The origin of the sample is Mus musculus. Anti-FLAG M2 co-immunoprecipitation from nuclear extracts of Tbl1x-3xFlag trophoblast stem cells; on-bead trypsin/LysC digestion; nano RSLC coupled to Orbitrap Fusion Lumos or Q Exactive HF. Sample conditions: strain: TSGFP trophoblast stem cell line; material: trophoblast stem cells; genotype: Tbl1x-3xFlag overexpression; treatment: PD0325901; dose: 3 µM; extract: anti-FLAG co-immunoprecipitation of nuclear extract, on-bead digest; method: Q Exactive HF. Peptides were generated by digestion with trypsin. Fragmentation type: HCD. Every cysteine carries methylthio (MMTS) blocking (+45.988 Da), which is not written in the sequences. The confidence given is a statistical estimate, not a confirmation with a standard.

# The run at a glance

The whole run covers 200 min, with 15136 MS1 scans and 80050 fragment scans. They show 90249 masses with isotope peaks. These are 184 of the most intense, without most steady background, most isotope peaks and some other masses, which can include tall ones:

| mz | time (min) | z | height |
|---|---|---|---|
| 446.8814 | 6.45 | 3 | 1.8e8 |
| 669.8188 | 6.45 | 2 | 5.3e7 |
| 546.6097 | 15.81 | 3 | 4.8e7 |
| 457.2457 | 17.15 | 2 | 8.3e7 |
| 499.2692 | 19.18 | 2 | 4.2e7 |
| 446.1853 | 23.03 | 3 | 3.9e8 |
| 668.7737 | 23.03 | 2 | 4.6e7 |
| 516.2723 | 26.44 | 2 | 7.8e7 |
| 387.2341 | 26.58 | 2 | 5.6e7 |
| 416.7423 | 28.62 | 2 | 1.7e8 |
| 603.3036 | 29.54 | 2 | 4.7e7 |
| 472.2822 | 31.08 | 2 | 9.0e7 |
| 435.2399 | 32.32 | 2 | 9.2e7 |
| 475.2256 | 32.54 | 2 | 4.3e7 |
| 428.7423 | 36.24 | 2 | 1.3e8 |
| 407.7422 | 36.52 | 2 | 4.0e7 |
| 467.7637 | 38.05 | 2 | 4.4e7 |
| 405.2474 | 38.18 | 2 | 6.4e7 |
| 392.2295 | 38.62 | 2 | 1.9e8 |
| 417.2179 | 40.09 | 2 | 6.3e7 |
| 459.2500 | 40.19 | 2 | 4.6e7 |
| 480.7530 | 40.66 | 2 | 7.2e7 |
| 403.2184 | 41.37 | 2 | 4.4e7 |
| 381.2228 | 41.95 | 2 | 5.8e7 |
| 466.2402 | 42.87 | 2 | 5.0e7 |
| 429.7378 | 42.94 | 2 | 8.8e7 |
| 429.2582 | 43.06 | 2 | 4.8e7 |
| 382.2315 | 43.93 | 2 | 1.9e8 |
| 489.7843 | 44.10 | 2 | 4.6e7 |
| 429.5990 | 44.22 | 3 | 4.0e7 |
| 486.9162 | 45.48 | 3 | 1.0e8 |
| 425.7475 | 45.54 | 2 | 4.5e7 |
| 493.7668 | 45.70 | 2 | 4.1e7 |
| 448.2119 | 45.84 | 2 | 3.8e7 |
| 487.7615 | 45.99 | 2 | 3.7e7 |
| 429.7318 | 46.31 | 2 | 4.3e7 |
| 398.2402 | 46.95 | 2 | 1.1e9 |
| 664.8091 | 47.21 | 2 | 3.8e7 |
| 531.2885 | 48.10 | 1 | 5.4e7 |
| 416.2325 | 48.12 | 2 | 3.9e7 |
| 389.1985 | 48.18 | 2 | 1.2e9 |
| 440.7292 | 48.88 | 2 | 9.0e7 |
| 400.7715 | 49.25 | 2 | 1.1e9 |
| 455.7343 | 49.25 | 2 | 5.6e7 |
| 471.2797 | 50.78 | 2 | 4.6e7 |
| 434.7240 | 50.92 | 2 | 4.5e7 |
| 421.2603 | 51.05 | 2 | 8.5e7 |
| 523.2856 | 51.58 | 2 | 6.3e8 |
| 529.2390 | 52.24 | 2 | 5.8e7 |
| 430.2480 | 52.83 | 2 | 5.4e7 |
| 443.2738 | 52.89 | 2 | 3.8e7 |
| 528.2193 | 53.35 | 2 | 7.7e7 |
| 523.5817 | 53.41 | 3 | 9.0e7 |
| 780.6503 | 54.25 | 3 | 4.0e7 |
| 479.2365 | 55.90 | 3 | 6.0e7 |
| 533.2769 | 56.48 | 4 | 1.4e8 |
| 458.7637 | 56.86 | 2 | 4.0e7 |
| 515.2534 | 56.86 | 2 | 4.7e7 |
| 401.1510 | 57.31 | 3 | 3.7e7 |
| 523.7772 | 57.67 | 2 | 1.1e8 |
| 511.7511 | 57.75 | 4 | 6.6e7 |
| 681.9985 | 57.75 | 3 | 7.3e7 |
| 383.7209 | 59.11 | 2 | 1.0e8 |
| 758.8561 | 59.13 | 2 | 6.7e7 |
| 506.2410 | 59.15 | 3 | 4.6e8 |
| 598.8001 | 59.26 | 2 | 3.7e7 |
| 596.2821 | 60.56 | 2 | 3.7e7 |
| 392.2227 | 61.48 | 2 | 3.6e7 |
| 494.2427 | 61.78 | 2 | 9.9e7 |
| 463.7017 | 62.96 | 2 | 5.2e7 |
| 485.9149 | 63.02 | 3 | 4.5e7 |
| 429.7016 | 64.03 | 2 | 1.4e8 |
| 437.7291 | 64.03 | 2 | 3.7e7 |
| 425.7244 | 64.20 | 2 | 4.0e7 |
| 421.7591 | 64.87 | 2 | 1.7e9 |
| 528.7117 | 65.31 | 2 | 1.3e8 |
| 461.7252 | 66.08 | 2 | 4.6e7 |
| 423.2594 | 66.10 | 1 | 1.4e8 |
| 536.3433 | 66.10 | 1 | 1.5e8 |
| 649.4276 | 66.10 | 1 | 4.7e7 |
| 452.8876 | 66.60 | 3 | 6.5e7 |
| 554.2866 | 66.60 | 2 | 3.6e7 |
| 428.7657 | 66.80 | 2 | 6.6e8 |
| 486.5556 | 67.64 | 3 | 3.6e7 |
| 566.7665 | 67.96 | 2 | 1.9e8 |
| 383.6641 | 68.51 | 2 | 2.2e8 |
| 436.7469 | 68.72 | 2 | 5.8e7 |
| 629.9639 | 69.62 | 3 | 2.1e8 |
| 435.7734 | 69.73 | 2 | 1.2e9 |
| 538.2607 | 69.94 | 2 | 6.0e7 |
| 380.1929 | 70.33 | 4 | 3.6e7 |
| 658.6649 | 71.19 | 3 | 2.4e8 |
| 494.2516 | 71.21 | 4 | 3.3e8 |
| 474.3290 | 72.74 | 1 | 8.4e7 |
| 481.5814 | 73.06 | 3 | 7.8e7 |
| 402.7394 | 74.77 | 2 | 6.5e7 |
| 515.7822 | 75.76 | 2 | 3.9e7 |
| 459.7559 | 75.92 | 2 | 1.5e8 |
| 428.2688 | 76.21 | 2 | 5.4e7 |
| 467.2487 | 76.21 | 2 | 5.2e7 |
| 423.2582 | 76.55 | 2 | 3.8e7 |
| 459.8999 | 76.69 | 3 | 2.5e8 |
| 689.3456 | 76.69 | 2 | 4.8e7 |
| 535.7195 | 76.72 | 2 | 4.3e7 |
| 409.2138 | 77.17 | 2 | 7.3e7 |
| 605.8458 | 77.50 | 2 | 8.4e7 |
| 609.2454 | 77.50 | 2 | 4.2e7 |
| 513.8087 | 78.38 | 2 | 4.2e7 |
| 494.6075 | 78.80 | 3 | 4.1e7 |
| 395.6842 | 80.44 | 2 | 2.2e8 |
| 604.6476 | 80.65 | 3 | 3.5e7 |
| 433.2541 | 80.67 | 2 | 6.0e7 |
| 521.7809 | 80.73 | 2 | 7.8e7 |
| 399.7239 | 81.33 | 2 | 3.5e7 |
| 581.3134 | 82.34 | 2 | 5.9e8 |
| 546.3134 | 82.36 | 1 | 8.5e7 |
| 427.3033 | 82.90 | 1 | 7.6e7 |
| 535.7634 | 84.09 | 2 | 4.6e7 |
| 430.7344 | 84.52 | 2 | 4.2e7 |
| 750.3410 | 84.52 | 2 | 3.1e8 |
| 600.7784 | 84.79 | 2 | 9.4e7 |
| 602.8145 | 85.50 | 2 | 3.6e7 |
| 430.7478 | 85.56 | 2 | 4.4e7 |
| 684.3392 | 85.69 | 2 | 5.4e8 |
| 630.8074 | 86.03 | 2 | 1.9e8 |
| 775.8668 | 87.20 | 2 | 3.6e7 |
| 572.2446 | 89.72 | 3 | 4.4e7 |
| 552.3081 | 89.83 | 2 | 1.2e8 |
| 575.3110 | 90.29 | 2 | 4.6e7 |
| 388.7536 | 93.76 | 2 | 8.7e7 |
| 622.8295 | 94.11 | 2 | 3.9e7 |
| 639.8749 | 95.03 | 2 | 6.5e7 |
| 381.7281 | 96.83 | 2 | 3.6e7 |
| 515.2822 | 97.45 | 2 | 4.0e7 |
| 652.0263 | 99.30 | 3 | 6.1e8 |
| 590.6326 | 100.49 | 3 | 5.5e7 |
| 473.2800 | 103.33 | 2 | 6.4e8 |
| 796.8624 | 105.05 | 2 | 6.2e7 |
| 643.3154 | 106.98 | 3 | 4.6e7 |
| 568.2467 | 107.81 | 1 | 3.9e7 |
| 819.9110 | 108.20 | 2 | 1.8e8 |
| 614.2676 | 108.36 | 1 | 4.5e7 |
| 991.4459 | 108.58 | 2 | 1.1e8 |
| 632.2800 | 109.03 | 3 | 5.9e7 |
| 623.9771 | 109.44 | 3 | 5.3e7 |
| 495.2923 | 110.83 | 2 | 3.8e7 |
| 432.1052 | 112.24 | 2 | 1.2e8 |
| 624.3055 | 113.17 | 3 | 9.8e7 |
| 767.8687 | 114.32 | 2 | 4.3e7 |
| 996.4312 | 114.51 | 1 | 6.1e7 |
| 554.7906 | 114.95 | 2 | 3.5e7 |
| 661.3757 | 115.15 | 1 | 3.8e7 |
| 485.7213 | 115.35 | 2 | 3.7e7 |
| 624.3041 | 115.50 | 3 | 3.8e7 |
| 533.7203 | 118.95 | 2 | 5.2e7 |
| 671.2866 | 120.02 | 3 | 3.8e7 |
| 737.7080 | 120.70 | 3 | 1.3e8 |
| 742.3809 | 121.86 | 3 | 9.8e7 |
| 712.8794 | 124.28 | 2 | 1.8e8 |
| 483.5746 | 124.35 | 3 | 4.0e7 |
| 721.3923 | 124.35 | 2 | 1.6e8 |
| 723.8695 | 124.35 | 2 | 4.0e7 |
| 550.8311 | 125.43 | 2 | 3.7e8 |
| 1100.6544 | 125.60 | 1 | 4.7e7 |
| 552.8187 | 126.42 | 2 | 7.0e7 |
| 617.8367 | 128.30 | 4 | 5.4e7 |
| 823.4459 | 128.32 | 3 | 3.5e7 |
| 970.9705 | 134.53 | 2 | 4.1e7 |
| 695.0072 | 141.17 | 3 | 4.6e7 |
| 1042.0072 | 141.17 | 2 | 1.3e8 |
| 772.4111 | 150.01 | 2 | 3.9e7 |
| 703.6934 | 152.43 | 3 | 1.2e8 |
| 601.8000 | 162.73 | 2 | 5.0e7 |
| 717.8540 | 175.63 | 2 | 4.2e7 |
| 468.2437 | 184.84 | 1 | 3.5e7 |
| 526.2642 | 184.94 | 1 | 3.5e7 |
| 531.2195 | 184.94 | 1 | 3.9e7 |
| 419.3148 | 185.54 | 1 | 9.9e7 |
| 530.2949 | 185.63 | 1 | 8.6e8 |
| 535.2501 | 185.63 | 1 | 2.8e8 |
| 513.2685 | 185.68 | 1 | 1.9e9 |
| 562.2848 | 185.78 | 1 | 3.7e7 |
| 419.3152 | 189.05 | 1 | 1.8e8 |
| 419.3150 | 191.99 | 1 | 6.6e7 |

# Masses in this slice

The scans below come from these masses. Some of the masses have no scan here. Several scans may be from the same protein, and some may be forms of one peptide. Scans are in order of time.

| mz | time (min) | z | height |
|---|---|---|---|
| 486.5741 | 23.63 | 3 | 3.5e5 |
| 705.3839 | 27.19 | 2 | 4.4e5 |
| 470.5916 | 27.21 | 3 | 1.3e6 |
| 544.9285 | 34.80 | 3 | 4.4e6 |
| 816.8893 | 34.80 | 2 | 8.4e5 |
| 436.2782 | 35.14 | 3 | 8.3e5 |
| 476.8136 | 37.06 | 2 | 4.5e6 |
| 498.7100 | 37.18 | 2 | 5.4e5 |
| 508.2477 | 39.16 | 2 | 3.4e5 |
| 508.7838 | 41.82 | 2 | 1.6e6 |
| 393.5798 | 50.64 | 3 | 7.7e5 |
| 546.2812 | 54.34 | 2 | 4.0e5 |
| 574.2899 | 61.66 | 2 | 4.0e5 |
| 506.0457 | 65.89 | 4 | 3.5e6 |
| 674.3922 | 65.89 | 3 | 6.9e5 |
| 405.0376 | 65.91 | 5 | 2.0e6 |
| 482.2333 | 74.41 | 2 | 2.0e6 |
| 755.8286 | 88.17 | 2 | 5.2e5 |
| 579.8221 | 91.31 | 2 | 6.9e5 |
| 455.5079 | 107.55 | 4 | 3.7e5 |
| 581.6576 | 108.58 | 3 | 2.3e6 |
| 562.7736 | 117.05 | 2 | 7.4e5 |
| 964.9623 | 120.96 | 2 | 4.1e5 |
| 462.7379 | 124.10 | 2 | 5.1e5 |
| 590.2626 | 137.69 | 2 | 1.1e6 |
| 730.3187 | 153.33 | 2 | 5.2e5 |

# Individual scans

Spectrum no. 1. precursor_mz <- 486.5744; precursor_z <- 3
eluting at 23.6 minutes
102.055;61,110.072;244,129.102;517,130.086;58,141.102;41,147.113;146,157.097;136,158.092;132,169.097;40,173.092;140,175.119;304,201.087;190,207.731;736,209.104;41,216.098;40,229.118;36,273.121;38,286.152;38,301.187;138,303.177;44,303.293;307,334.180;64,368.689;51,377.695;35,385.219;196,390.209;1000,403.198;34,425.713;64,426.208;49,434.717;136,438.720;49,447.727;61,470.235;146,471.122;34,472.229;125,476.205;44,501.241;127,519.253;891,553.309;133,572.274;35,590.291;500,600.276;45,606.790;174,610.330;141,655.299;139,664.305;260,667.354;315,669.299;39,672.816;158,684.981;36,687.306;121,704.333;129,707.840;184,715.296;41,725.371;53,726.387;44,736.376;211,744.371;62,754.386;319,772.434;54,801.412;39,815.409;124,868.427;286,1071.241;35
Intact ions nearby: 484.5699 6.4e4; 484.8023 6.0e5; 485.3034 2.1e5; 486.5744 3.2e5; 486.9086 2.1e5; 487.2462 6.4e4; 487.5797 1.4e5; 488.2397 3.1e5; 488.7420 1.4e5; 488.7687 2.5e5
Annotation:
- y1 +R, 175.119
- y2 +Q, 303.177
- y3 +S, 390.209
- y4 +E, 519.253
- y5 +A, 590.291
- y6 +N, 704.333
- y13²⁺, 672.816
- b2 +LD, 229.118
- b3 +R, 385.219
- b5 +PA, 553.309
- b6 +G, 610.330
- b7 +G, 667.354
- b7²⁺, 334.180
- b8 +S, 754.386
- b8²⁺, 377.695
- b9 +N, 868.427
- b9²⁺, 434.717
- b10²⁺ +A, 470.235
- y1-NH3, 158.092
- y2-NH3, 286.152
- y4-H2O, 501.241
- y5-H2O, 572.274
- y6-NH3, 687.306
- y12-NH3²⁺, 606.790
- y13-NH3²⁺, 664.305
- b8-H2O, 736.376
- b8-H2O²⁺, 368.689
- b9-H2O²⁺, 425.713
- b9-NH3²⁺, 426.208
- a8, 726.387
- internal PA-CO, 141.102
- internal PA, 169.097
- internal AE-CO, 173.092
- internal AE, 201.087
- internal SQ, 216.098
- internal SNA, 273.121
- imm. E, 102.055
Interpretation: LDRPAGGSNAESQR, probability 90%

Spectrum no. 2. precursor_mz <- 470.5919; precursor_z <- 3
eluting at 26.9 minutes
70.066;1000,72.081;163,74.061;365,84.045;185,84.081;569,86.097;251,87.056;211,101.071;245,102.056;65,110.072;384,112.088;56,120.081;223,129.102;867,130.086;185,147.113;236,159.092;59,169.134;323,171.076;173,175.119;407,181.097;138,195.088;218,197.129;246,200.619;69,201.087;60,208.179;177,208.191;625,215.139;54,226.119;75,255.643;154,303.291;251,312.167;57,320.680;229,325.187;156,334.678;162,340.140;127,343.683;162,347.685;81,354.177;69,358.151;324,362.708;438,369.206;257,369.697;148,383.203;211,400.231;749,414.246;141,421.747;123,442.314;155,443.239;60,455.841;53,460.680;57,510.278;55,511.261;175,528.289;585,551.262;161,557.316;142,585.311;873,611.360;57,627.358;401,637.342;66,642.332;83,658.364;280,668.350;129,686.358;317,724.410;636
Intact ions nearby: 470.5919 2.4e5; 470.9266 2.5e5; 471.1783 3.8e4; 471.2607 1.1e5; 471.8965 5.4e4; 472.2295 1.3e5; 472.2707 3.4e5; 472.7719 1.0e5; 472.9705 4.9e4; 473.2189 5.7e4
Annotation:
- y1 +R, 175.119
- y3 +PQ, 400.231
- y3²⁺, 200.619
- y4 +Q, 528.289
- y5 +V, 627.358
- y6 +P, 724.410
- y6²⁺, 362.708
- b4, 414.246
- b6 +GN, 585.311
- b7 +T, 686.358
- b7²⁺, 343.683
- y3-NH3, 383.203
- y4-H2O, 510.278
- y4-NH3, 511.261
- b7-H2O, 668.350
- b7-H2O²⁺, 334.678
- a6, 557.316
- a7, 658.364
- internal PV-CO, 169.134
- internal PV, 197.129
- internal QP, 226.119
- internal PVQ, 325.187
- internal QPQ, 354.177
- imm. P, 70.066
- imm. V, 72.081
- imm. T, 74.061
- imm. Q-NH3, 84.045
- imm. N, 87.056
- imm. Q, 101.071
- imm. R-NH3, 112.088
Interpretation: RAVSGNTPVQPQR, probability 99%
Source protein: Targeting protein for Xklp2 (Tpx2, A2APB8)

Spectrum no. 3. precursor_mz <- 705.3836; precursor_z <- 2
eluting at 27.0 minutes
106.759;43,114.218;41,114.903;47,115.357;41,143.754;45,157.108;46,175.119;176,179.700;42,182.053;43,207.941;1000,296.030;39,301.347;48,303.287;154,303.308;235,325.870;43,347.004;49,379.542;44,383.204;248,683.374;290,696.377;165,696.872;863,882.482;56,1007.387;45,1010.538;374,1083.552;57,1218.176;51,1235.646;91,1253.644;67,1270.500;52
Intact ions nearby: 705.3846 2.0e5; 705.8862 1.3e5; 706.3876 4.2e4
Annotation:
- y1 +R, 175.119
- y10, 1083.552
- b9, 882.482
- b10 +Q, 1010.538
- b12 +PQ, 1235.646
- y1-H2O, 157.108
- y3-NH3, 383.204
- precursor-H2O²⁺, 696.377
- precursor-NH3²⁺, 696.872
Interpretation: RAVSGNTPVQPQR, probability 90%
Source protein: Targeting protein for Xklp2 (Tpx2, A2APB8)

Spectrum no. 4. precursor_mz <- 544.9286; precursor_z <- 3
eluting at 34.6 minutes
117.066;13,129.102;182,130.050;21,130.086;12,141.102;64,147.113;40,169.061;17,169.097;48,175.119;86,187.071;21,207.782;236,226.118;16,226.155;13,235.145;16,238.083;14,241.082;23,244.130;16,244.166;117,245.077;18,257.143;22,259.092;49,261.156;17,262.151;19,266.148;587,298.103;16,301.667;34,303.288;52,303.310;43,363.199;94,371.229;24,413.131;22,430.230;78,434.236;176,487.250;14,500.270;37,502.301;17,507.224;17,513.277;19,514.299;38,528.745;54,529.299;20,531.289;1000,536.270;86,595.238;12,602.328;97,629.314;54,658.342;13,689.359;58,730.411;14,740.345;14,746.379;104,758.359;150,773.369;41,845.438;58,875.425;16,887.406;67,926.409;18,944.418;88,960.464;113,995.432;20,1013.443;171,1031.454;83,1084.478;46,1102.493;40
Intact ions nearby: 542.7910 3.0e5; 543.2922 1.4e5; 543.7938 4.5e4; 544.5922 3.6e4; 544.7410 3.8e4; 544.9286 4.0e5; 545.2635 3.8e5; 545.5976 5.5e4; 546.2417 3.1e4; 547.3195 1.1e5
Annotation:
- y1 +R, 175.119
- y2 +S, 262.151
- y3 +T, 363.199
- y4 +A, 434.236
- y5 +P, 531.289
- y5²⁺, 266.148
- y6 +A, 602.328
- y6²⁺, 301.667
- y7 +S, 689.359
- y8 +G, 746.379
- y9 +E, 875.425
- b3 +KLE, 371.229
- b4 +E, 500.270
- b5 +E, 629.314
- b6 +E, 758.359
- b7 +E, 887.406
- b8 +G, 944.418
- b9 +S, 1031.454
- b10 +A, 1102.493
- y5-H2O, 513.277
- y5-H2O²⁺, 257.143
- b6-H2O, 740.345
- b8-H2O, 926.409
- b9-H2O, 1013.443
- b9-H2O²⁺, 507.224
- b10-H2O, 1084.478
- internal AP-CO, 141.102
- internal AP, 169.097
- internal EE-H2O, 241.082
- internal EE, 259.092
Interpretation: KLEEEEEGSAPATSR, probability 99%
Source protein: Targeting protein for Xklp2 (Tpx2, A2APB8)
Likely co-fragmented peptide: EGEDEVGEPK/2 at m/z 544.74, with y1 147.113, b2 187.071, y2 244.166, y4 430.230, y5 529.299, y6 658.342, y7 773.369

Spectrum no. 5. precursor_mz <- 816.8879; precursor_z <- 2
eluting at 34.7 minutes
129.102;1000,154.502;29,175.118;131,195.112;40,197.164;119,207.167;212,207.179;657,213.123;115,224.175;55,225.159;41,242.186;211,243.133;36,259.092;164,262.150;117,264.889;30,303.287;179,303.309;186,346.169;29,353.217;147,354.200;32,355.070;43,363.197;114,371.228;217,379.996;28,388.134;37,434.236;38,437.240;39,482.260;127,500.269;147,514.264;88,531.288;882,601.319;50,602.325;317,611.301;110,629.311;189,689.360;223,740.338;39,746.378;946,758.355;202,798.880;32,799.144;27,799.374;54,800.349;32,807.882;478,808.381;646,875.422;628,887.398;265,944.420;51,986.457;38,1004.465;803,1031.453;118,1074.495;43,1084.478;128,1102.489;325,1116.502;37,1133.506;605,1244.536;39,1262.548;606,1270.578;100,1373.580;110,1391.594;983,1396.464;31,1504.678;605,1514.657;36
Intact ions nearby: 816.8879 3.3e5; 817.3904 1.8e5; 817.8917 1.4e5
Same neutral mass as scan 4, at another charge and at about the same time. Shared peaks include that scan's y2, y3, y4, y5, y6, y7, y8 and y9.
Annotation:
- y1 +R, 175.118
- y2 +S, 262.150
- y3 +T, 363.197
- y4 +A, 434.236
- y5 +P, 531.288
- y6 +A, 602.325
- y7 +S, 689.360
- y8 +G, 746.378
- y9 +E, 875.422
- y10 +E, 1004.465
- y11 +E, 1133.506
- y12 +E, 1262.548
- y13 +E, 1391.594
- y14 +L, 1504.678
- b2 +KL, 242.186
- b3 +E, 371.228
- b4 +E, 500.269
- b5 +E, 629.311
- b6 +E, 758.355
- b7 +E, 887.398
- b8 +G, 944.420
- b9 +S, 1031.453
- b10 +A, 1102.489
- b12 +PA, 1270.578
- y3-NH3, 346.169
- y5-NH3, 514.264
- y10-H2O, 986.457
- y12-H2O, 1244.536
- y13-H2O, 1373.580
- b2-H2O, 224.175
- b2-NH3, 225.159
- b3-H2O, 353.217
- b3-NH3, 354.200
- b4-H2O, 482.260
- b5-H2O, 611.301
- b10-H2O, 1084.478
- a5, 601.319
- a10, 1074.495
- precursor-H2O²⁺, 807.882
- precursor-NH3²⁺, 808.381
- internal LE, 243.133
- internal EE, 259.092
- internal EEE, 388.134
Interpretation: KLEEEEEGSAPATSR, probability 99%
Source protein: Targeting protein for Xklp2 (Tpx2, A2APB8)

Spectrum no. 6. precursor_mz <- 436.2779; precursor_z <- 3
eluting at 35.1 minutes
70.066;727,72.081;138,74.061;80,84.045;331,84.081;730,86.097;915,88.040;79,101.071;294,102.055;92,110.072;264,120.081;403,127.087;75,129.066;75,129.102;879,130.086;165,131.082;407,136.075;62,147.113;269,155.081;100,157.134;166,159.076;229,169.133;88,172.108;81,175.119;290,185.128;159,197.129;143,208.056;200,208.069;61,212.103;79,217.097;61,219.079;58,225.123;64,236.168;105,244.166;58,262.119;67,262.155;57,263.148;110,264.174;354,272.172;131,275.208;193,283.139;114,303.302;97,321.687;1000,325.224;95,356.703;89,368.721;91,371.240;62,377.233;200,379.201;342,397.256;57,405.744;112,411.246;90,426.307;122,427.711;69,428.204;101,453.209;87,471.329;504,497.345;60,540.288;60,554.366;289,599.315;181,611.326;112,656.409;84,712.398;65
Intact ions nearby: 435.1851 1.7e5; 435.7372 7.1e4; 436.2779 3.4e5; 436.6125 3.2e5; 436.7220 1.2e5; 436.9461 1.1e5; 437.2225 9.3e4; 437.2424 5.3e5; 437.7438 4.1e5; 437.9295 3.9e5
Annotation:
- y1 +K, 147.113
- y1²⁺, 74.061
- y2 +K, 275.208
- y4 +PV, 471.329
- y4²⁺, 236.168
- y6 +GQ, 656.409
- y7²⁺ +P, 377.233
- y8²⁺ +G, 405.744
- b4, 426.307
- b5 +A, 497.345
- b6 +G, 554.366
- y1-H2O, 129.102
- y1-NH3, 130.086
- y7-NH3²⁺, 368.721
- internal GPG, 212.103
- internal PGQ, 283.139
- internal PVK, 325.224
- imm. P, 70.066
- imm. V, 72.081
- imm. Q-NH3, 84.045
- imm. K-NH3, 84.081
- imm. L/I, 86.097
- imm. Q, 101.071
Interpretation: KLALAGPGQPVKK, probability 99%
Source protein: Targeting protein for Xklp2 (Tpx2, A2APB8)

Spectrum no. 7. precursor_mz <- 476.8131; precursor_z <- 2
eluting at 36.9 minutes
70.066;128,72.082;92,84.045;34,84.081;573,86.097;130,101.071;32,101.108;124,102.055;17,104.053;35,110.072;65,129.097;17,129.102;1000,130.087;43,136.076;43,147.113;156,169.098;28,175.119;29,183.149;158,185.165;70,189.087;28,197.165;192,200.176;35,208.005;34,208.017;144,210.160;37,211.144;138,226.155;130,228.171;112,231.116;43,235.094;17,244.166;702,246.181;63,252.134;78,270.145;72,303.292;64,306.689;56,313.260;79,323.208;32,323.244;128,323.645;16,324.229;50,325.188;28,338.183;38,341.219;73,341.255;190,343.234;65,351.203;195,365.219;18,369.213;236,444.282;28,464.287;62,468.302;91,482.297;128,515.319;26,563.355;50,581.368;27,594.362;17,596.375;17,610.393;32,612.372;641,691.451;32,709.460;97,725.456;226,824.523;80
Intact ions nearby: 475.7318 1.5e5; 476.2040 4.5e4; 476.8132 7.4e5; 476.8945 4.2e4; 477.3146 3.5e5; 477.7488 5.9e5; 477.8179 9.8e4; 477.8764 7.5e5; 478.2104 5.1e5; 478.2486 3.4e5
Annotation:
- y1 +K, 147.113
- y2 +P, 244.166
- y3 +V, 343.234
- y4 +T, 444.282
- y5 +A, 515.319
- y6 +P, 612.372
- y6²⁺, 306.689
- y7 +I, 725.456
- y8 +V, 824.523
- b2 +KV, 228.171
- b3 +I, 341.255
- b6 +PAT, 610.393
- b7 +V, 709.460
- y1-H2O, 129.102
- y1-NH3, 130.087
- y2-H2O, 226.155
- y6-H2O, 594.362
- b2-H2O, 210.160
- b2-NH3, 211.144
- b3-H2O, 323.244
- b3-NH3, 324.229
- b7-H2O, 691.451
- a1, 101.108
- a2, 200.176
- a3, 313.260
- precursor-NH3²⁺, 468.302
- internal PA, 169.098
- internal PAT-H2O, 252.134
- internal PAT, 270.145
- internal PATV, 369.213
- imm. P, 70.066
- imm. V, 72.082
- imm. K-NH3, 84.081
- imm. L/I, 86.097
Interpretation: KVIPATVPK, probability 99%
Source protein: Targeting protein for Xklp2 (Tpx2, A2APB8)

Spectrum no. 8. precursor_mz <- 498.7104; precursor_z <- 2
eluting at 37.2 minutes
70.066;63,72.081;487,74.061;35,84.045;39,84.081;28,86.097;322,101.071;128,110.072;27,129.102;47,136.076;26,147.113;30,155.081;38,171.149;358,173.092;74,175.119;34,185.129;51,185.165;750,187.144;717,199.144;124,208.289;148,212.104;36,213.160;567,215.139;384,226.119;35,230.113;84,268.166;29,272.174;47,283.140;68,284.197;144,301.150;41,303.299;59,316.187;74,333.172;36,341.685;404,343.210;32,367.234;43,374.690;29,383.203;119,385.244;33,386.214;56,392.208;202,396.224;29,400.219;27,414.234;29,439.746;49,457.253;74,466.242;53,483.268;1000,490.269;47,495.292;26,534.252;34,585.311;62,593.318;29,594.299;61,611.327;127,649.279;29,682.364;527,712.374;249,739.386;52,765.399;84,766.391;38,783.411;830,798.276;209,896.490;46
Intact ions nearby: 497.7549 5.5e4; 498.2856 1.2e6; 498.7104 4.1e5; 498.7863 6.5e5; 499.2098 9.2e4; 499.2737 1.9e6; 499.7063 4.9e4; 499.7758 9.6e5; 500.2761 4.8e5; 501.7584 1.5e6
Annotation:
- y1 +K, 147.113
- y5, 534.252
- y6 +D, 649.279
- y7 +C, 798.276
- b2 +VV, 199.144
- y1-H2O, 129.102
- a2, 171.149
- imm. V, 72.081
- imm. E-H2O, 84.045
- imm. K-NH3, 84.081
Interpretation: VVCDENGSK, probability 90%
Source protein: Polyadenylate-binding protein 1 (Pabpc1, P29341)
Likely co-fragmented peptide: VLATQPGPGR/2 at m/z 498.29, with y1 175.119, b2 213.160, b3 284.197, b4 385.244, y4 386.214, y5 483.268, y6 611.327, y7 712.374, y8 783.411, y9 896.490

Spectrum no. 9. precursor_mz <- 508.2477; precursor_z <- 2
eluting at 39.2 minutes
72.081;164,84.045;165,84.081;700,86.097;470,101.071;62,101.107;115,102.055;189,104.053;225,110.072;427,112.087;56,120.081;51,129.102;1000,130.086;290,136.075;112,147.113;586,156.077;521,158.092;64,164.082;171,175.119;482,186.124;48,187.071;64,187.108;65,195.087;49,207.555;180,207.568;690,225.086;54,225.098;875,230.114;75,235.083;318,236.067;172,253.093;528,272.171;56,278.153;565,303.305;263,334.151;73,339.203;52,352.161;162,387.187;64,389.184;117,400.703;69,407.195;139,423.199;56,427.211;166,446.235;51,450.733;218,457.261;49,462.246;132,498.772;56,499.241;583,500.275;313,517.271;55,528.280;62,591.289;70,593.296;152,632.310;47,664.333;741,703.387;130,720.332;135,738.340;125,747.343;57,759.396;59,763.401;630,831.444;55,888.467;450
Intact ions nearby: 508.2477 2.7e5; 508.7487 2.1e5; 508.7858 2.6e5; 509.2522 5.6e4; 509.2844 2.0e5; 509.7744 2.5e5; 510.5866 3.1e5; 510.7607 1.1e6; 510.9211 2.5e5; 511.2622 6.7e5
Annotation:
- y1 +K, 147.113
- y2 +M, 278.153
- y3 +E, 407.195
- y5 +SV, 593.296
- y6 +A, 664.333
- y7 +V, 763.401
- y8²⁺ +H, 450.733
- b2 +N[+0.9840]H, 253.093
- b3 +V, 352.161
- b4 +A, 423.199
- b7 +SVE, 738.340
- y1-H2O, 129.102
- y1-NH3, 130.086
- y3-H2O, 389.184
- b2-H2O, 235.083
- b2-NH3, 236.067
- b3-H2O, 334.151
- b6-H2O, 591.289
- b7-H2O, 720.332
- a2, 225.098
- precursor-H2O²⁺, 499.241
- internal SV, 187.108
- internal ASVE, 387.187
- imm. V, 72.081
- imm. E-H2O, 84.045
- imm. K-NH3, 84.081
- imm. K, 101.107
- imm. E, 102.055
- imm. M, 104.053
- imm. H, 110.072
Interpretation: N[+0.9840]HVASVEMK, probability 99%
Source protein: Targeting protein for Xklp2 (Tpx2, A2APB8)

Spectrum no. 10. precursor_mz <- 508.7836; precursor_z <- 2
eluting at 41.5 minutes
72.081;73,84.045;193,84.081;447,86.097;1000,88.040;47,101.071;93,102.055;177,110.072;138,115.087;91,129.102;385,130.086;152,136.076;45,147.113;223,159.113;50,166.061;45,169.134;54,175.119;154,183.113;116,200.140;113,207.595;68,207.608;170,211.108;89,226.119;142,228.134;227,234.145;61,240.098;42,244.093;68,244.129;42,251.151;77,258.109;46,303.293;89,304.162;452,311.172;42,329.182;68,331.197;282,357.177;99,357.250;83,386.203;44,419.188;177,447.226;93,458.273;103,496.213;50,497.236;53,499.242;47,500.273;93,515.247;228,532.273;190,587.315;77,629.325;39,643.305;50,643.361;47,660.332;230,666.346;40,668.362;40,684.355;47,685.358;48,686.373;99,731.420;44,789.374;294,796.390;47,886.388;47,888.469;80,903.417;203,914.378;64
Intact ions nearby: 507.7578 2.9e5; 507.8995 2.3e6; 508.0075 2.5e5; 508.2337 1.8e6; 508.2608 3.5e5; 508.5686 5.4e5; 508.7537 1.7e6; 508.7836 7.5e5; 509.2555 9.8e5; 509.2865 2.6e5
Annotation:
- y1 +K, 147.113
- y2 +S, 234.145
- y3 +P, 331.197
- y8, 888.469
- b2 +KD, 244.129
- b6, 686.373
- y1-H2O, 129.102
- y1-NH3, 130.086
- b2-H2O, 226.119
- b6-H2O, 668.362
- precursor-NH3²⁺, 500.273
- imm. E-H2O, 84.045
- imm. K-NH3, 84.081
- imm. L/I, 86.097
- imm. D, 88.040
- imm. E, 102.055
Interpretation: KDESLLPSK, probability 99%
Source protein: Targeting protein for Xklp2 (Tpx2, A2APB8)
Likely co-fragmented peptide: INEQIDER/2 at m/z 508.75, with y1 175.119, b2 228.134, y2 304.162, b3 357.177, y3 419.188, y4 532.273, y5 660.332, y6 789.374, y7 903.417

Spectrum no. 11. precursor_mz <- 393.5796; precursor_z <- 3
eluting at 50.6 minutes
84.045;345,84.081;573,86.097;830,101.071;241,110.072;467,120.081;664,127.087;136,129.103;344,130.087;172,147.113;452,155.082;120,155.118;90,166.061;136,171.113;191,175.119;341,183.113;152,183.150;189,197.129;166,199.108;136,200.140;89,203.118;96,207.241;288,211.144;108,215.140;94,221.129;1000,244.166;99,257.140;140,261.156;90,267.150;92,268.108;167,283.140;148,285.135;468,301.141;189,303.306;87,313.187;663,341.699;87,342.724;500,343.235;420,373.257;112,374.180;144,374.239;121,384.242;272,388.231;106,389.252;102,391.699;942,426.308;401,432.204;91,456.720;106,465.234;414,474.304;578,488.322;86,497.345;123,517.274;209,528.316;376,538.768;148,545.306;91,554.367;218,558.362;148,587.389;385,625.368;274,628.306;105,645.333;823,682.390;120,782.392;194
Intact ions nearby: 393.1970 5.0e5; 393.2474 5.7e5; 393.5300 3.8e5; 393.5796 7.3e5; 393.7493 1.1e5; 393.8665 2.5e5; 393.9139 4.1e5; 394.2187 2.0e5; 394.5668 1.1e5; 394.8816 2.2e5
Compared with scan 6, the neutral mass is about 128.09 Da lighter. Shared peaks include scan 6's b4, b5, b6 and y1. Moved by the same mass, divided by the ion's charge: scan 6's y4 to 343.235 (y3 here), y6 to 528.316 (y5 here), y7²⁺ to 313.187 (y6²⁺ here), y8²⁺ to 341.699 (y7²⁺ here).
Annotation:
- y1 +K, 147.113
- y3 +PV, 343.235
- y5 +GQ, 528.316
- y6 +P, 625.368
- y6²⁺, 313.187
- y7 +G, 682.390
- y7²⁺, 341.699
- b4, 426.308
- b5 +A, 497.345
- b6 +G, 554.367
- y1-H2O, 129.103
- y1-NH3, 130.087
- internal PGQ, 283.140
- imm. Q-NH3, 84.045
- imm. K-NH3, 84.081
- imm. L/I, 86.097
- imm. Q, 101.071
Interpretation: KLALAGPGQPVK, probability 99%
Source protein: Targeting protein for Xklp2 (Tpx2, A2APB8)

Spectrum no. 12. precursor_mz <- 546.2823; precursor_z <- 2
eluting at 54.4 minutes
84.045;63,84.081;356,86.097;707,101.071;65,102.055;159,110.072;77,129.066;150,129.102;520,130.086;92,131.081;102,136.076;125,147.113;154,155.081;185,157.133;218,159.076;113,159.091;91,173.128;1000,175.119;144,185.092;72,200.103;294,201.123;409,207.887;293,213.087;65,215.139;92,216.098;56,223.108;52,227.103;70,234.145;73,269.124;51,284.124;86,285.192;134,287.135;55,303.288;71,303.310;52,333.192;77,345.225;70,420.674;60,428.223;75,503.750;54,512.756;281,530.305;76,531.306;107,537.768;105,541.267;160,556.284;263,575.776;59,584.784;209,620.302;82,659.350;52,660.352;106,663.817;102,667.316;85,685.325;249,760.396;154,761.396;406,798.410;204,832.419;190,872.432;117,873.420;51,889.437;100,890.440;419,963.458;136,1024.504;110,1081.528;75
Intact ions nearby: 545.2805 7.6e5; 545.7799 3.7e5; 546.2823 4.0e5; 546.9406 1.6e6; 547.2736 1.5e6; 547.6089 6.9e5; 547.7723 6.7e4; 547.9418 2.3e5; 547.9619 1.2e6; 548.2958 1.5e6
Annotation:
- y1 +K, 147.113
- y2 +W, 333.192
- y7, 832.419
- y8 +M, 963.458
- y1-H2O, 129.102
- y1-NH3, 130.086
- precursor-NH3²⁺, 537.768
- imm. E-H2O, 84.045
- imm. K-NH3, 84.081
- imm. E, 102.055
- imm. W, 159.091
Interpretation: KMAEVEAWK, probability 90%
Source protein: Targeting protein for Xklp2 (Tpx2, A2APB8)
Likely co-fragmented peptide: AGAISASGPELEGAGHSK/3 at m/z 546.94, with b2 129.066, b3 200.103, y2 234.145, y4 428.223, y6 556.284, y7 685.325, y8 798.410, y10 1024.504, y11 1081.528

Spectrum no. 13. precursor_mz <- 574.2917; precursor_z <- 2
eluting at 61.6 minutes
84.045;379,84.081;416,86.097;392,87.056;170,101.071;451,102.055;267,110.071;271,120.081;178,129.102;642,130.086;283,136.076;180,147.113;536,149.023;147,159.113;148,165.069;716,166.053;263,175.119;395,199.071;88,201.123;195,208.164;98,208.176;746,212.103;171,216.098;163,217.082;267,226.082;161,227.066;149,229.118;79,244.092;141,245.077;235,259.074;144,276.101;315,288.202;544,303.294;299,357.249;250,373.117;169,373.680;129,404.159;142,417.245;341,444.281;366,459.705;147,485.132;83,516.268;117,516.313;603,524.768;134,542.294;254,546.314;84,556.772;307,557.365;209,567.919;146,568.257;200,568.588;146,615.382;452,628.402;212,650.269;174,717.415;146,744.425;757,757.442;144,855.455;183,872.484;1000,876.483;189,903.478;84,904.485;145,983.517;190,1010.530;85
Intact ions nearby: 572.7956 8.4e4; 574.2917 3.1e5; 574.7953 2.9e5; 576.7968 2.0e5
Annotation:
- y1 +R, 175.119
- y2 +L, 288.202
- y3 +E, 417.245
- y4 +V, 516.313
- y5 +V, 615.382
- y6 +E, 744.425
- y7 +Q, 872.484
- b2 +M[+15.9949]Q, 276.101
- b3 +Q, 404.159
- y7-NH3, 855.455
- y8-NH3, 983.517
- b2-CH4SO, 212.103
- b2-NH3, 259.074
- precursor-CH4SO²⁺, 542.294
- imm. E-H2O, 84.045
- imm. L/I, 86.097
- imm. Q, 101.071
- imm. E, 102.055
Interpretation: M[+15.9949]QQEVVELR, probability 99%
Source protein: Targeting protein for Xklp2 (Tpx2, A2APB8)

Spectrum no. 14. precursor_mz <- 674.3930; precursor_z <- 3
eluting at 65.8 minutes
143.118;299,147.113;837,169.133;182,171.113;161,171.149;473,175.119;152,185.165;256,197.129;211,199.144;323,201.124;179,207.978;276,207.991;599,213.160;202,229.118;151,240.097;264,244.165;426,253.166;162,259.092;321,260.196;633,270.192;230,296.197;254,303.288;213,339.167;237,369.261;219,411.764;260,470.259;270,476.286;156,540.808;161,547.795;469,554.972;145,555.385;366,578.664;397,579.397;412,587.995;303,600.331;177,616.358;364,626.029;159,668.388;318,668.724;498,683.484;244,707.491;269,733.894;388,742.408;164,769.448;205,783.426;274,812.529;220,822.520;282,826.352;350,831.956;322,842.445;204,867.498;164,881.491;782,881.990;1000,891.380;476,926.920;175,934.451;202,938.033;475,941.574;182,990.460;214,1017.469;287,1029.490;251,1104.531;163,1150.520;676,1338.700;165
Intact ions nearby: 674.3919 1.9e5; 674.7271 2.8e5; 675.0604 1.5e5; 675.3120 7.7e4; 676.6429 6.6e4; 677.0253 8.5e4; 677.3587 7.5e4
Annotation:
- y1 +K, 147.113
- y2 +I, 260.196
- y5 +PVV, 555.385
- y6 +K, 683.484
- y7 +E, 812.529
- y8 +E, 941.574
- y10²⁺ +EE, 600.331
- b2 +IR, 270.192
- b3 +V, 369.261
- b5 +PI, 579.397
- b6 +K, 707.491
- b7 +D, 822.520
- b7²⁺, 411.764
- b8²⁺ +E, 476.286
- b9²⁺ +E, 540.808
- b11 +EE, 1338.700
- b12²⁺ +K, 733.894
- b14²⁺ +PV, 831.956
- b15²⁺ +V, 881.491
- b16²⁺ +I, 938.033
- y15-H2O²⁺, 867.498
- b2-NH3, 253.166
- precursor-H2O³⁺, 668.388
- precursor-NH3³⁺, 668.724
- internal PVV, 296.197
- b15²⁺ M+1, 881.990
Interpretation: IRVPIKDEEEEKPVVIK, probability 99%
Source protein: Targeting protein for Xklp2 (Tpx2, A2APB8)

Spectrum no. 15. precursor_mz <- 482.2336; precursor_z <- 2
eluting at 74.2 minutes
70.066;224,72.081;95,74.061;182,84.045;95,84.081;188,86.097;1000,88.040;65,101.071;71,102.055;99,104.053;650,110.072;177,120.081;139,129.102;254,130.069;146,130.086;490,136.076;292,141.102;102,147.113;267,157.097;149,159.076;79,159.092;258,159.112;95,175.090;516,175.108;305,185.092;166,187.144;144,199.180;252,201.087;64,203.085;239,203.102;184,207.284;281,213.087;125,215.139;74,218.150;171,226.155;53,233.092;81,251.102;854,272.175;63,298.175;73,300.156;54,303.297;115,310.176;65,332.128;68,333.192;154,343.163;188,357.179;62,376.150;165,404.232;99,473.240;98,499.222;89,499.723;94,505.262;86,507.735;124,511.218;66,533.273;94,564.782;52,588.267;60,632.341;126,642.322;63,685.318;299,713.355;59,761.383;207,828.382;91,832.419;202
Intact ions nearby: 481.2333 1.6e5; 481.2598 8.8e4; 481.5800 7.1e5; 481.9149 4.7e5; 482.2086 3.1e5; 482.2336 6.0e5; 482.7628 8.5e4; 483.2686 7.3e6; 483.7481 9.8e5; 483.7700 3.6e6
Compared with scan 12, this peptide measures about 128.10 Da lighter. Recurring here: that scan's y1, y2 and y7.
Annotation:
- y1 +K, 147.113
- y2 +W, 333.192
- y3 +A, 404.232
- y4 +E, 533.273
- y5 +V, 632.341
- y6 +E, 761.383
- y7 +A, 832.419
- b2 +MA, 203.085
- b3 +E, 332.128
- y1-H2O, 129.102
- y1-NH3, 130.086
- a2, 175.090
- internal AEV, 300.156
- imm. V, 72.081
- imm. E-H2O, 84.045
- imm. K-NH3, 84.081
- imm. E, 102.055
- imm. M, 104.053
- imm. W, 159.092
Interpretation: MAEVEAWK, probability 99%
Source protein: Targeting protein for Xklp2 (Tpx2, A2APB8)
Likely co-fragmented peptide: TTIIWDAHTGEAK/3 at m/z 481.58, with b2 203.102, y2 218.150, y5 505.262, y6 642.322, y7 713.355, y8 828.382

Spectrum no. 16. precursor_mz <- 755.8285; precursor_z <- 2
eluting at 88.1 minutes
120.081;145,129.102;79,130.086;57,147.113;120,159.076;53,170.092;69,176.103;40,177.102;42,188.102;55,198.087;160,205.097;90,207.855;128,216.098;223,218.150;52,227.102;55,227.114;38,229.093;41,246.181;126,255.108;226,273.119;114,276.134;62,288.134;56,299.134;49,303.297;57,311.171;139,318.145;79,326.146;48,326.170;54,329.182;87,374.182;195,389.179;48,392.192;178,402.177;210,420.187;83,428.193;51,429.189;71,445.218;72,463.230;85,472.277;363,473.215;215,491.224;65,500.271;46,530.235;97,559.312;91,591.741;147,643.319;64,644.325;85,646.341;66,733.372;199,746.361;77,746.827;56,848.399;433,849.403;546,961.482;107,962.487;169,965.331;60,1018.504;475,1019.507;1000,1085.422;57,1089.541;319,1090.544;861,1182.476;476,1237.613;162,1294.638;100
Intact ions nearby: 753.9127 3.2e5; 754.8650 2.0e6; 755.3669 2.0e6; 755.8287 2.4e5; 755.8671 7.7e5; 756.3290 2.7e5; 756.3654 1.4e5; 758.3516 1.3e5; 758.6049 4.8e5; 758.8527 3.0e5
Annotation:
- y1 +K, 147.113
- y2 +A, 218.150
- y10, 1085.422
- y11 +P, 1182.476
- y11²⁺, 591.741
- b2 +QS, 216.098
- b3 +I, 329.182
- y1-H2O, 129.102
- y1-NH3, 130.086
- b2-H2O, 198.087
- b3-H2O, 311.171
- a2, 188.102
- precursor-H2O²⁺, 746.827
Interpretation: QSIPSNDCSSLDAK, probability 90%
Source protein: Targeting protein for Xklp2 (Tpx2, A2APB8)

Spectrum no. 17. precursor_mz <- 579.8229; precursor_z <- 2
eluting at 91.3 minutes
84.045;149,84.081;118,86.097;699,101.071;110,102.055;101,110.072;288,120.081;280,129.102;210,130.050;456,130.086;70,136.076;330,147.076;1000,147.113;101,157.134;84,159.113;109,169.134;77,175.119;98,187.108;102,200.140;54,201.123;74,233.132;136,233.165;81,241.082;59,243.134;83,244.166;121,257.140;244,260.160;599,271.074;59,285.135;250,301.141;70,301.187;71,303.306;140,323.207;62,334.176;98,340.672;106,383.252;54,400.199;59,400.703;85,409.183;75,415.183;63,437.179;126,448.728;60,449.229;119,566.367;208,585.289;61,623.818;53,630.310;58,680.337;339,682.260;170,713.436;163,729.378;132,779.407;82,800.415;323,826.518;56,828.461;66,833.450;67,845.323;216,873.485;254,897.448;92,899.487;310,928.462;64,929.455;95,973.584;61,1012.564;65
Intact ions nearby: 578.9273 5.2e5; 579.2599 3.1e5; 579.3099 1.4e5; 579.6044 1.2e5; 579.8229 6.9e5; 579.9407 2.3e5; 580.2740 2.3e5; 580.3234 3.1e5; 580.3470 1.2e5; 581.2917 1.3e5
Annotation:
- y1 +Q, 147.076
- y2 +L, 260.160
- b6, 630.310
- b7 +V, 729.378
- b8 +A, 800.415
- b9 +V, 899.487
- b10 +L, 1012.564
- y1-NH3, 130.050
- y2-NH3, 243.134
- internal VDEA, 415.183
- imm. E-H2O, 84.045
- imm. K-NH3, 84.081
- imm. L/I, 86.097
- imm. Q, 101.071
- imm. E, 102.055
Interpretation: SKVDEAVAVLQ, probability 98%
Source protein: Polyadenylate-binding protein 1 (Pabpc1, P29341)

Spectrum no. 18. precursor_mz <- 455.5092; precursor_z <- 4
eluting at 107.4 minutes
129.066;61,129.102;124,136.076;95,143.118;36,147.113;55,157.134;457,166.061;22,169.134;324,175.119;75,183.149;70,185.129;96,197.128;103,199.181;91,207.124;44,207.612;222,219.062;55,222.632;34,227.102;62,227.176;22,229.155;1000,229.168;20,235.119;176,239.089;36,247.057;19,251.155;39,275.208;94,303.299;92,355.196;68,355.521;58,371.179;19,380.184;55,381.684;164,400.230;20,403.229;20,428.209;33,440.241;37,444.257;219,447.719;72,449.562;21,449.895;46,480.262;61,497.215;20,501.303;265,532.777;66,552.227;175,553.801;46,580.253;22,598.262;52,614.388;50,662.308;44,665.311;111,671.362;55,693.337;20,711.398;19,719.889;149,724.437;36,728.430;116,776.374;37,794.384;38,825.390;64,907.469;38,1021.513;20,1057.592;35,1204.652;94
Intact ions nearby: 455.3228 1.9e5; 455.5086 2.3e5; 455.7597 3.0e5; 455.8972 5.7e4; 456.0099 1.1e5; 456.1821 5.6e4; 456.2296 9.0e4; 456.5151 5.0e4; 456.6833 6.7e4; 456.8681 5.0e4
Annotation:
- y1 +K, 147.113
- y2 +K, 275.208
- y4 +PE, 501.303
- y4²⁺, 251.155
- y5 +L, 614.388
- y6 +N, 728.430
- y9 +DTI, 1057.592
- y10 +F, 1204.652
- y11²⁺ +H, 671.362
- y12²⁺ +P, 719.889
- y12³⁺, 480.262
- b2 +AL, 185.129
- y1-H2O, 129.102
- y6-NH3, 711.398
- a2, 157.134
- internal PEK, 355.196
- internal PHFD, 497.215
- internal PHFDT, 598.262
- internal PVPHFD, 693.337
Interpretation: ALPVPHFDTINLPEKK, probability 99%
Source protein: Targeting protein for Xklp2 (Tpx2, A2APB8)

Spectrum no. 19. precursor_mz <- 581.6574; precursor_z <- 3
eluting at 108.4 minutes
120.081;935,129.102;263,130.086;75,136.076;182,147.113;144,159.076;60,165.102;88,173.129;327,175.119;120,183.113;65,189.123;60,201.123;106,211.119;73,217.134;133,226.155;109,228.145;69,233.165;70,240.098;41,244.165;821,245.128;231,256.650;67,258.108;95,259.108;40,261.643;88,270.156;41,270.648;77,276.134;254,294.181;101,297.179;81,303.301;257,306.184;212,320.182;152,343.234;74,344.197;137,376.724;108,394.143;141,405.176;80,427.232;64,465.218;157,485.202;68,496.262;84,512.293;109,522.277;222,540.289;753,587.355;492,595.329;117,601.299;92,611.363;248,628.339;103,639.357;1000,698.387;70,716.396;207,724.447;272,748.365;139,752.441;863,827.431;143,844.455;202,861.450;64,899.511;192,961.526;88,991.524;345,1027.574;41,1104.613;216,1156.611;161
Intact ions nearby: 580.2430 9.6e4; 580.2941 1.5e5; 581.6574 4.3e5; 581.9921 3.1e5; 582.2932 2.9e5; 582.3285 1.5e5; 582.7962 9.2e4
Annotation:
- y1 +K, 147.113
- y2 +P, 244.165
- y3 +V, 343.234
- y5 +PF, 587.355
- y5²⁺, 294.181
- y6 +E, 716.396
- y7 +Q, 844.455
- y8 +F, 991.524
- y8²⁺, 496.262
- y9 +I, 1104.613
- b2 +AR, 228.145
- b5 +PNT, 540.289
- b5²⁺, 270.648
- b6 +V, 639.357
- b6²⁺, 320.182
- b7 +I, 752.441
- b7²⁺, 376.724
- b8 +F, 899.511
- b9 +Q, 1027.574
- b10 +E, 1156.611
- y1-H2O, 129.102
- y1-NH3, 130.086
- y2-H2O, 226.155
- y6-H2O, 698.387
- y7-NH3, 827.431
- b2-NH3, 211.119
- b5-H2O, 522.277
- b5-H2O²⁺, 261.643
- a5, 512.293
- a6, 611.363
- a7, 724.447
- internal TV-CO, 173.129
- internal TV-H2O, 183.113
- internal TV, 201.123
- internal PF-CO, 217.134
- internal QE-H2O, 240.098
- internal PF, 245.128
- internal QE, 258.108
- internal FQ, 276.134
- internal PFV, 344.197
- internal FQE, 405.176
- imm. F, 120.081
Interpretation: ARPNTVIFQEPFVPK, probability 99%
Source protein: Targeting protein for Xklp2 (Tpx2, A2APB8)

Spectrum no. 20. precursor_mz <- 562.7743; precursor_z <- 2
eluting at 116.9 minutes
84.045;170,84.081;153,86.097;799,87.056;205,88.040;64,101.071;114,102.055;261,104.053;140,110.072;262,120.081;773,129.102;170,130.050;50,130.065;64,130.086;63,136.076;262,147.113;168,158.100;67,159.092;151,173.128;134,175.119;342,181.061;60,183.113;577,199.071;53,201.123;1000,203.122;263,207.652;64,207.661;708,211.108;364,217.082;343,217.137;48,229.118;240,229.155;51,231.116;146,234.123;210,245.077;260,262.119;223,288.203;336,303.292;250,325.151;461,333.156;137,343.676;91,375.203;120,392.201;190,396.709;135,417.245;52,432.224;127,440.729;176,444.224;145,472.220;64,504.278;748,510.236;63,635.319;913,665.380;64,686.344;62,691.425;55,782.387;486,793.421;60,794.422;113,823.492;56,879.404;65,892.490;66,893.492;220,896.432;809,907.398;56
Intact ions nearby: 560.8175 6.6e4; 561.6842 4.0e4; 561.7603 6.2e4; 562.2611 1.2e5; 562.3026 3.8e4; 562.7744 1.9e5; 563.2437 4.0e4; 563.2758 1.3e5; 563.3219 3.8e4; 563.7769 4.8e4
Annotation:
- y1 +R, 175.119
- y2 +L, 288.203
- y3 +E, 417.245
- y4 +S, 504.278
- y5 +M, 635.319
- y6 +F, 782.387
- y7 +N, 896.432
- b2 +EV, 229.118
- y7-NH3, 879.404
- b2-H2O, 211.108
- b3-H2O, 325.151
- b4-H2O, 472.220
- a1, 102.055
- a2, 201.123
- internal SE-H2O, 199.071
- internal SE, 217.082
- internal NF-CO, 234.123
- internal NF, 262.119
- imm. E-H2O, 84.045
- imm. L/I, 86.097
- imm. N, 87.056
- imm. M, 104.053
- imm. F, 120.081
Interpretation: EVNFMSELR, probability 99%
Source protein: Targeting protein for Xklp2 (Tpx2, A2APB8)

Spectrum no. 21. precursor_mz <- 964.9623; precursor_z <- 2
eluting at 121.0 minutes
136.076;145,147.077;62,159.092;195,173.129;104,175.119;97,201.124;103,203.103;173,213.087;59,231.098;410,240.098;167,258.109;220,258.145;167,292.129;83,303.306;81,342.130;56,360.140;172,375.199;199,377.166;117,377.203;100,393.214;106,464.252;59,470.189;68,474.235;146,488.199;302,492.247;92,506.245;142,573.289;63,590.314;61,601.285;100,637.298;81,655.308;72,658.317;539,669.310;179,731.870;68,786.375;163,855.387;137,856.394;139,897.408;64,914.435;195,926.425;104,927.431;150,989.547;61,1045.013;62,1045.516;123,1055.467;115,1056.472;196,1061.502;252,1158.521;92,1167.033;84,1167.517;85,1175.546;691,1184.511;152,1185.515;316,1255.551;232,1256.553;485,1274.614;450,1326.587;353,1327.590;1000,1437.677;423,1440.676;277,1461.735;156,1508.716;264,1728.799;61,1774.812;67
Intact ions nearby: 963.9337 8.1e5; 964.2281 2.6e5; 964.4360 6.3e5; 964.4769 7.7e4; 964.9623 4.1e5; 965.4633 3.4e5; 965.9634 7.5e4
Annotation:
- y1 +R, 175.119
- y3 +AE, 375.199
- y6 +PAD, 658.317
- y7 +Q, 786.375
- y8 +Q, 914.435
- y9 +F, 1061.502
- y10 +N, 1175.546
- y11 +V, 1274.614
- y12 +Y, 1437.677
- y13 +A, 1508.716
- y15 +GY, 1728.799
- b2 +SL, 201.124
- b3 +G, 258.145
- b5 +YA, 492.247
- b6 +Y, 655.308
- y8-NH3, 897.408
- y10-NH3, 1158.521
- y15-NH3²⁺, 856.394
- b5-H2O, 474.235
- b6-H2O, 637.298
- a2, 173.129
- a5, 464.252
- internal ADA, 258.109
- internal GYA, 292.129
- imm. Y, 136.076
Interpretation: SLGYAYVNFQQPADAER, probability 99%
Source protein: Polyadenylate-binding protein 1 (Pabpc1, P29341)
Likely co-fragmented peptide: TEEQIAAEEAWYETEK/2 at m/z 963.94, with b2 231.098, b3 360.140, y3 377.203, b4 488.199, y4 506.245, b5 601.285, y5 669.310, y6 855.387, y7 926.425, y8 1055.467, y9 1184.511, y10 1255.551, y11 1326.587

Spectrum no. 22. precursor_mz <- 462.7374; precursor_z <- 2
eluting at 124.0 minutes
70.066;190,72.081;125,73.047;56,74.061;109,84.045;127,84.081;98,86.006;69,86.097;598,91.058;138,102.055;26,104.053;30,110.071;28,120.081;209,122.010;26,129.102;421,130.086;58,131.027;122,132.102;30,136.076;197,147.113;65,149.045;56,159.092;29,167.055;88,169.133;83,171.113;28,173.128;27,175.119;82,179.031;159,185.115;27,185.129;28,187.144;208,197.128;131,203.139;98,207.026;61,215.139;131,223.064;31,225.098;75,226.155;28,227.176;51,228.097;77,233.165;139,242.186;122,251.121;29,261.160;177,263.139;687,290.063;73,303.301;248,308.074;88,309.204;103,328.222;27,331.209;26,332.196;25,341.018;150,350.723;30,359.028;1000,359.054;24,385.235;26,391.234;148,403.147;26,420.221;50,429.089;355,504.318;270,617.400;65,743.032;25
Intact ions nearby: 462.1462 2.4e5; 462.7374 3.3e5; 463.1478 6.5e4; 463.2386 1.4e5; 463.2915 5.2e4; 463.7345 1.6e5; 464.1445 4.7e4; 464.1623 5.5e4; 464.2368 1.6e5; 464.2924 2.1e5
Annotation:
- y2 +PF, 263.139
- y3 +K, 391.234
- y4 +I, 504.318
- y5 +I, 617.400
- y5²⁺, 309.204
- b2 +GC, 207.026
- b3 +T, 308.074
- y6-H2O²⁺, 350.723
- b3-H2O, 290.063
- b4-H2O, 403.147
- a2, 179.031
- internal TII, 328.222
- imm. P, 70.066
- imm. T, 74.061
- imm. K-NH3, 84.081
- imm. L/I, 86.097
- imm. F, 120.081
Interpretation: GCTIIKPF, probability 98%
Source protein: Targeting protein for Xklp2 (Tpx2, A2APB8)

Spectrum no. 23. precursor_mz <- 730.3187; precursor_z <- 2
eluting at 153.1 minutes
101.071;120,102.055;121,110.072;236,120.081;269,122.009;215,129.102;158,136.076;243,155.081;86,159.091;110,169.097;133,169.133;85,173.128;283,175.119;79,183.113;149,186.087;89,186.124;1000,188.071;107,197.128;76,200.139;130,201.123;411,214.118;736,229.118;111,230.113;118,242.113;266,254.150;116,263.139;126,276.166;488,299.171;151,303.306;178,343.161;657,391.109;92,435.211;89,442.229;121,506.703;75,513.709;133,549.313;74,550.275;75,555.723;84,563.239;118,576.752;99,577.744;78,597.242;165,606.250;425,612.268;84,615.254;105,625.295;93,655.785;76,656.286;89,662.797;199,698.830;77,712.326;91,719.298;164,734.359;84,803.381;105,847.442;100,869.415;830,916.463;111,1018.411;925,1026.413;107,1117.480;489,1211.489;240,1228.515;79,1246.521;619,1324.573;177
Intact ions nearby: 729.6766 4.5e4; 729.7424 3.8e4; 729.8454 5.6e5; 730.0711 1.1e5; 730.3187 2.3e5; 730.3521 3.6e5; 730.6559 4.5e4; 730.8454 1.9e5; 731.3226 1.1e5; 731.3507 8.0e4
Annotation:
- y1 +R, 175.119
- y2 +T, 276.166
- y5 +SFD, 625.295
- y7 +PF, 869.415
- y7²⁺, 435.211
- y8 +C, 1018.411
- y9 +V, 1117.480
- y10 +E, 1246.521
- b2 +NV, 214.118
- b3 +E, 343.161
- b4 +V, 442.229
- y10-H2O, 1228.515
- y10-NH3²⁺, 615.254
- a2, 186.124
- internal VE-CO, 201.123
- internal VE, 229.118
- imm. E, 102.055
- imm. F, 120.081
Interpretation: NVEVCPFSFDTR, probability 99%
Source protein: Targeting protein for Xklp2 (Tpx2, A2APB8)

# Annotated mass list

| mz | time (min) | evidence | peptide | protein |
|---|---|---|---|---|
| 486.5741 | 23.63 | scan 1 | LDRPAGGSNAESQR | - |
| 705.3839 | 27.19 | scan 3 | RAVSGNTPVQPQR | Tpx2 |
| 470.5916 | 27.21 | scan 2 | RAVSGNTPVQPQR | Tpx2 |
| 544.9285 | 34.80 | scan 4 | KLEEEEEGSAPATSR | Tpx2 |
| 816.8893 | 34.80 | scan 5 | KLEEEEEGSAPATSR | Tpx2 |
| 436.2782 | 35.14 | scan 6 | KLALAGPGQPVKK | Tpx2 |
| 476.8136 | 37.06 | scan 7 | KVIPATVPK | Tpx2 |
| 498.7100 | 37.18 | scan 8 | VVCDENGSK | Pabpc1 |
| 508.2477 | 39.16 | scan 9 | N[+0.9840]HVASVEMK | Tpx2 |
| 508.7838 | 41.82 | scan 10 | KDESLLPSK | Tpx2 |
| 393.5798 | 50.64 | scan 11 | KLALAGPGQPVK | Tpx2 |
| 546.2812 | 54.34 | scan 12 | KMAEVEAWK | Tpx2 |
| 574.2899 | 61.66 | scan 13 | M[+15.9949]QQEVVELR | Tpx2 |
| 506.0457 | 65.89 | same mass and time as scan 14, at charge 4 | IRVPIKDEEEEKPVVIK | Tpx2 |
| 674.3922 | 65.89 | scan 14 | IRVPIKDEEEEKPVVIK | Tpx2 |
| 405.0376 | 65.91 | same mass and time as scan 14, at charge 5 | IRVPIKDEEEEKPVVIK | Tpx2 |
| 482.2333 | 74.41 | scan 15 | MAEVEAWK | Tpx2 |
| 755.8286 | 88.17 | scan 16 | QSIPSNDCSSLDAK | Tpx2 |
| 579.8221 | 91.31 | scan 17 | SKVDEAVAVLQ | Pabpc1 |
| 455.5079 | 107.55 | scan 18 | ALPVPHFDTINLPEKK | Tpx2 |
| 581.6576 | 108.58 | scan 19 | ARPNTVIFQEPFVPK | Tpx2 |
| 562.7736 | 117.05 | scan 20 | EVNFMSELR | Tpx2 |
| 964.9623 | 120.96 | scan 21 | SLGYAYVNFQQPADAER | Pabpc1 |
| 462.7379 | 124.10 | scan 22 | GCTIIKPF | Tpx2 |
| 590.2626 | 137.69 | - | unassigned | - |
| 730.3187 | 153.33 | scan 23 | NVEVCPFSFDTR | Tpx2 |

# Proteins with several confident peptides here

- Scans 2, 3, 4, 5, 6, 7, 9, 10, 11, 12, 13, 14, 15, 16, 18, 19, 20, 22 and 23: 17 peptides of Targeting protein for Xklp2 (Tpx2, A2APB8). These scans cover residues 93-119, 136-144, 168-182, 223-231, 239-251, 282-290, 302-309, 350-358, 477-485, 495-511, 531-542, 567-582, 626-640 and 676-684 of its 745 residues.
- Scans 8, 17 and 21: 3 peptides of Polyadenylate-binding protein 1 (Pabpc1, P29341). These scans cover residues 51-67, 130-138 and 605-615 of its 636 residues.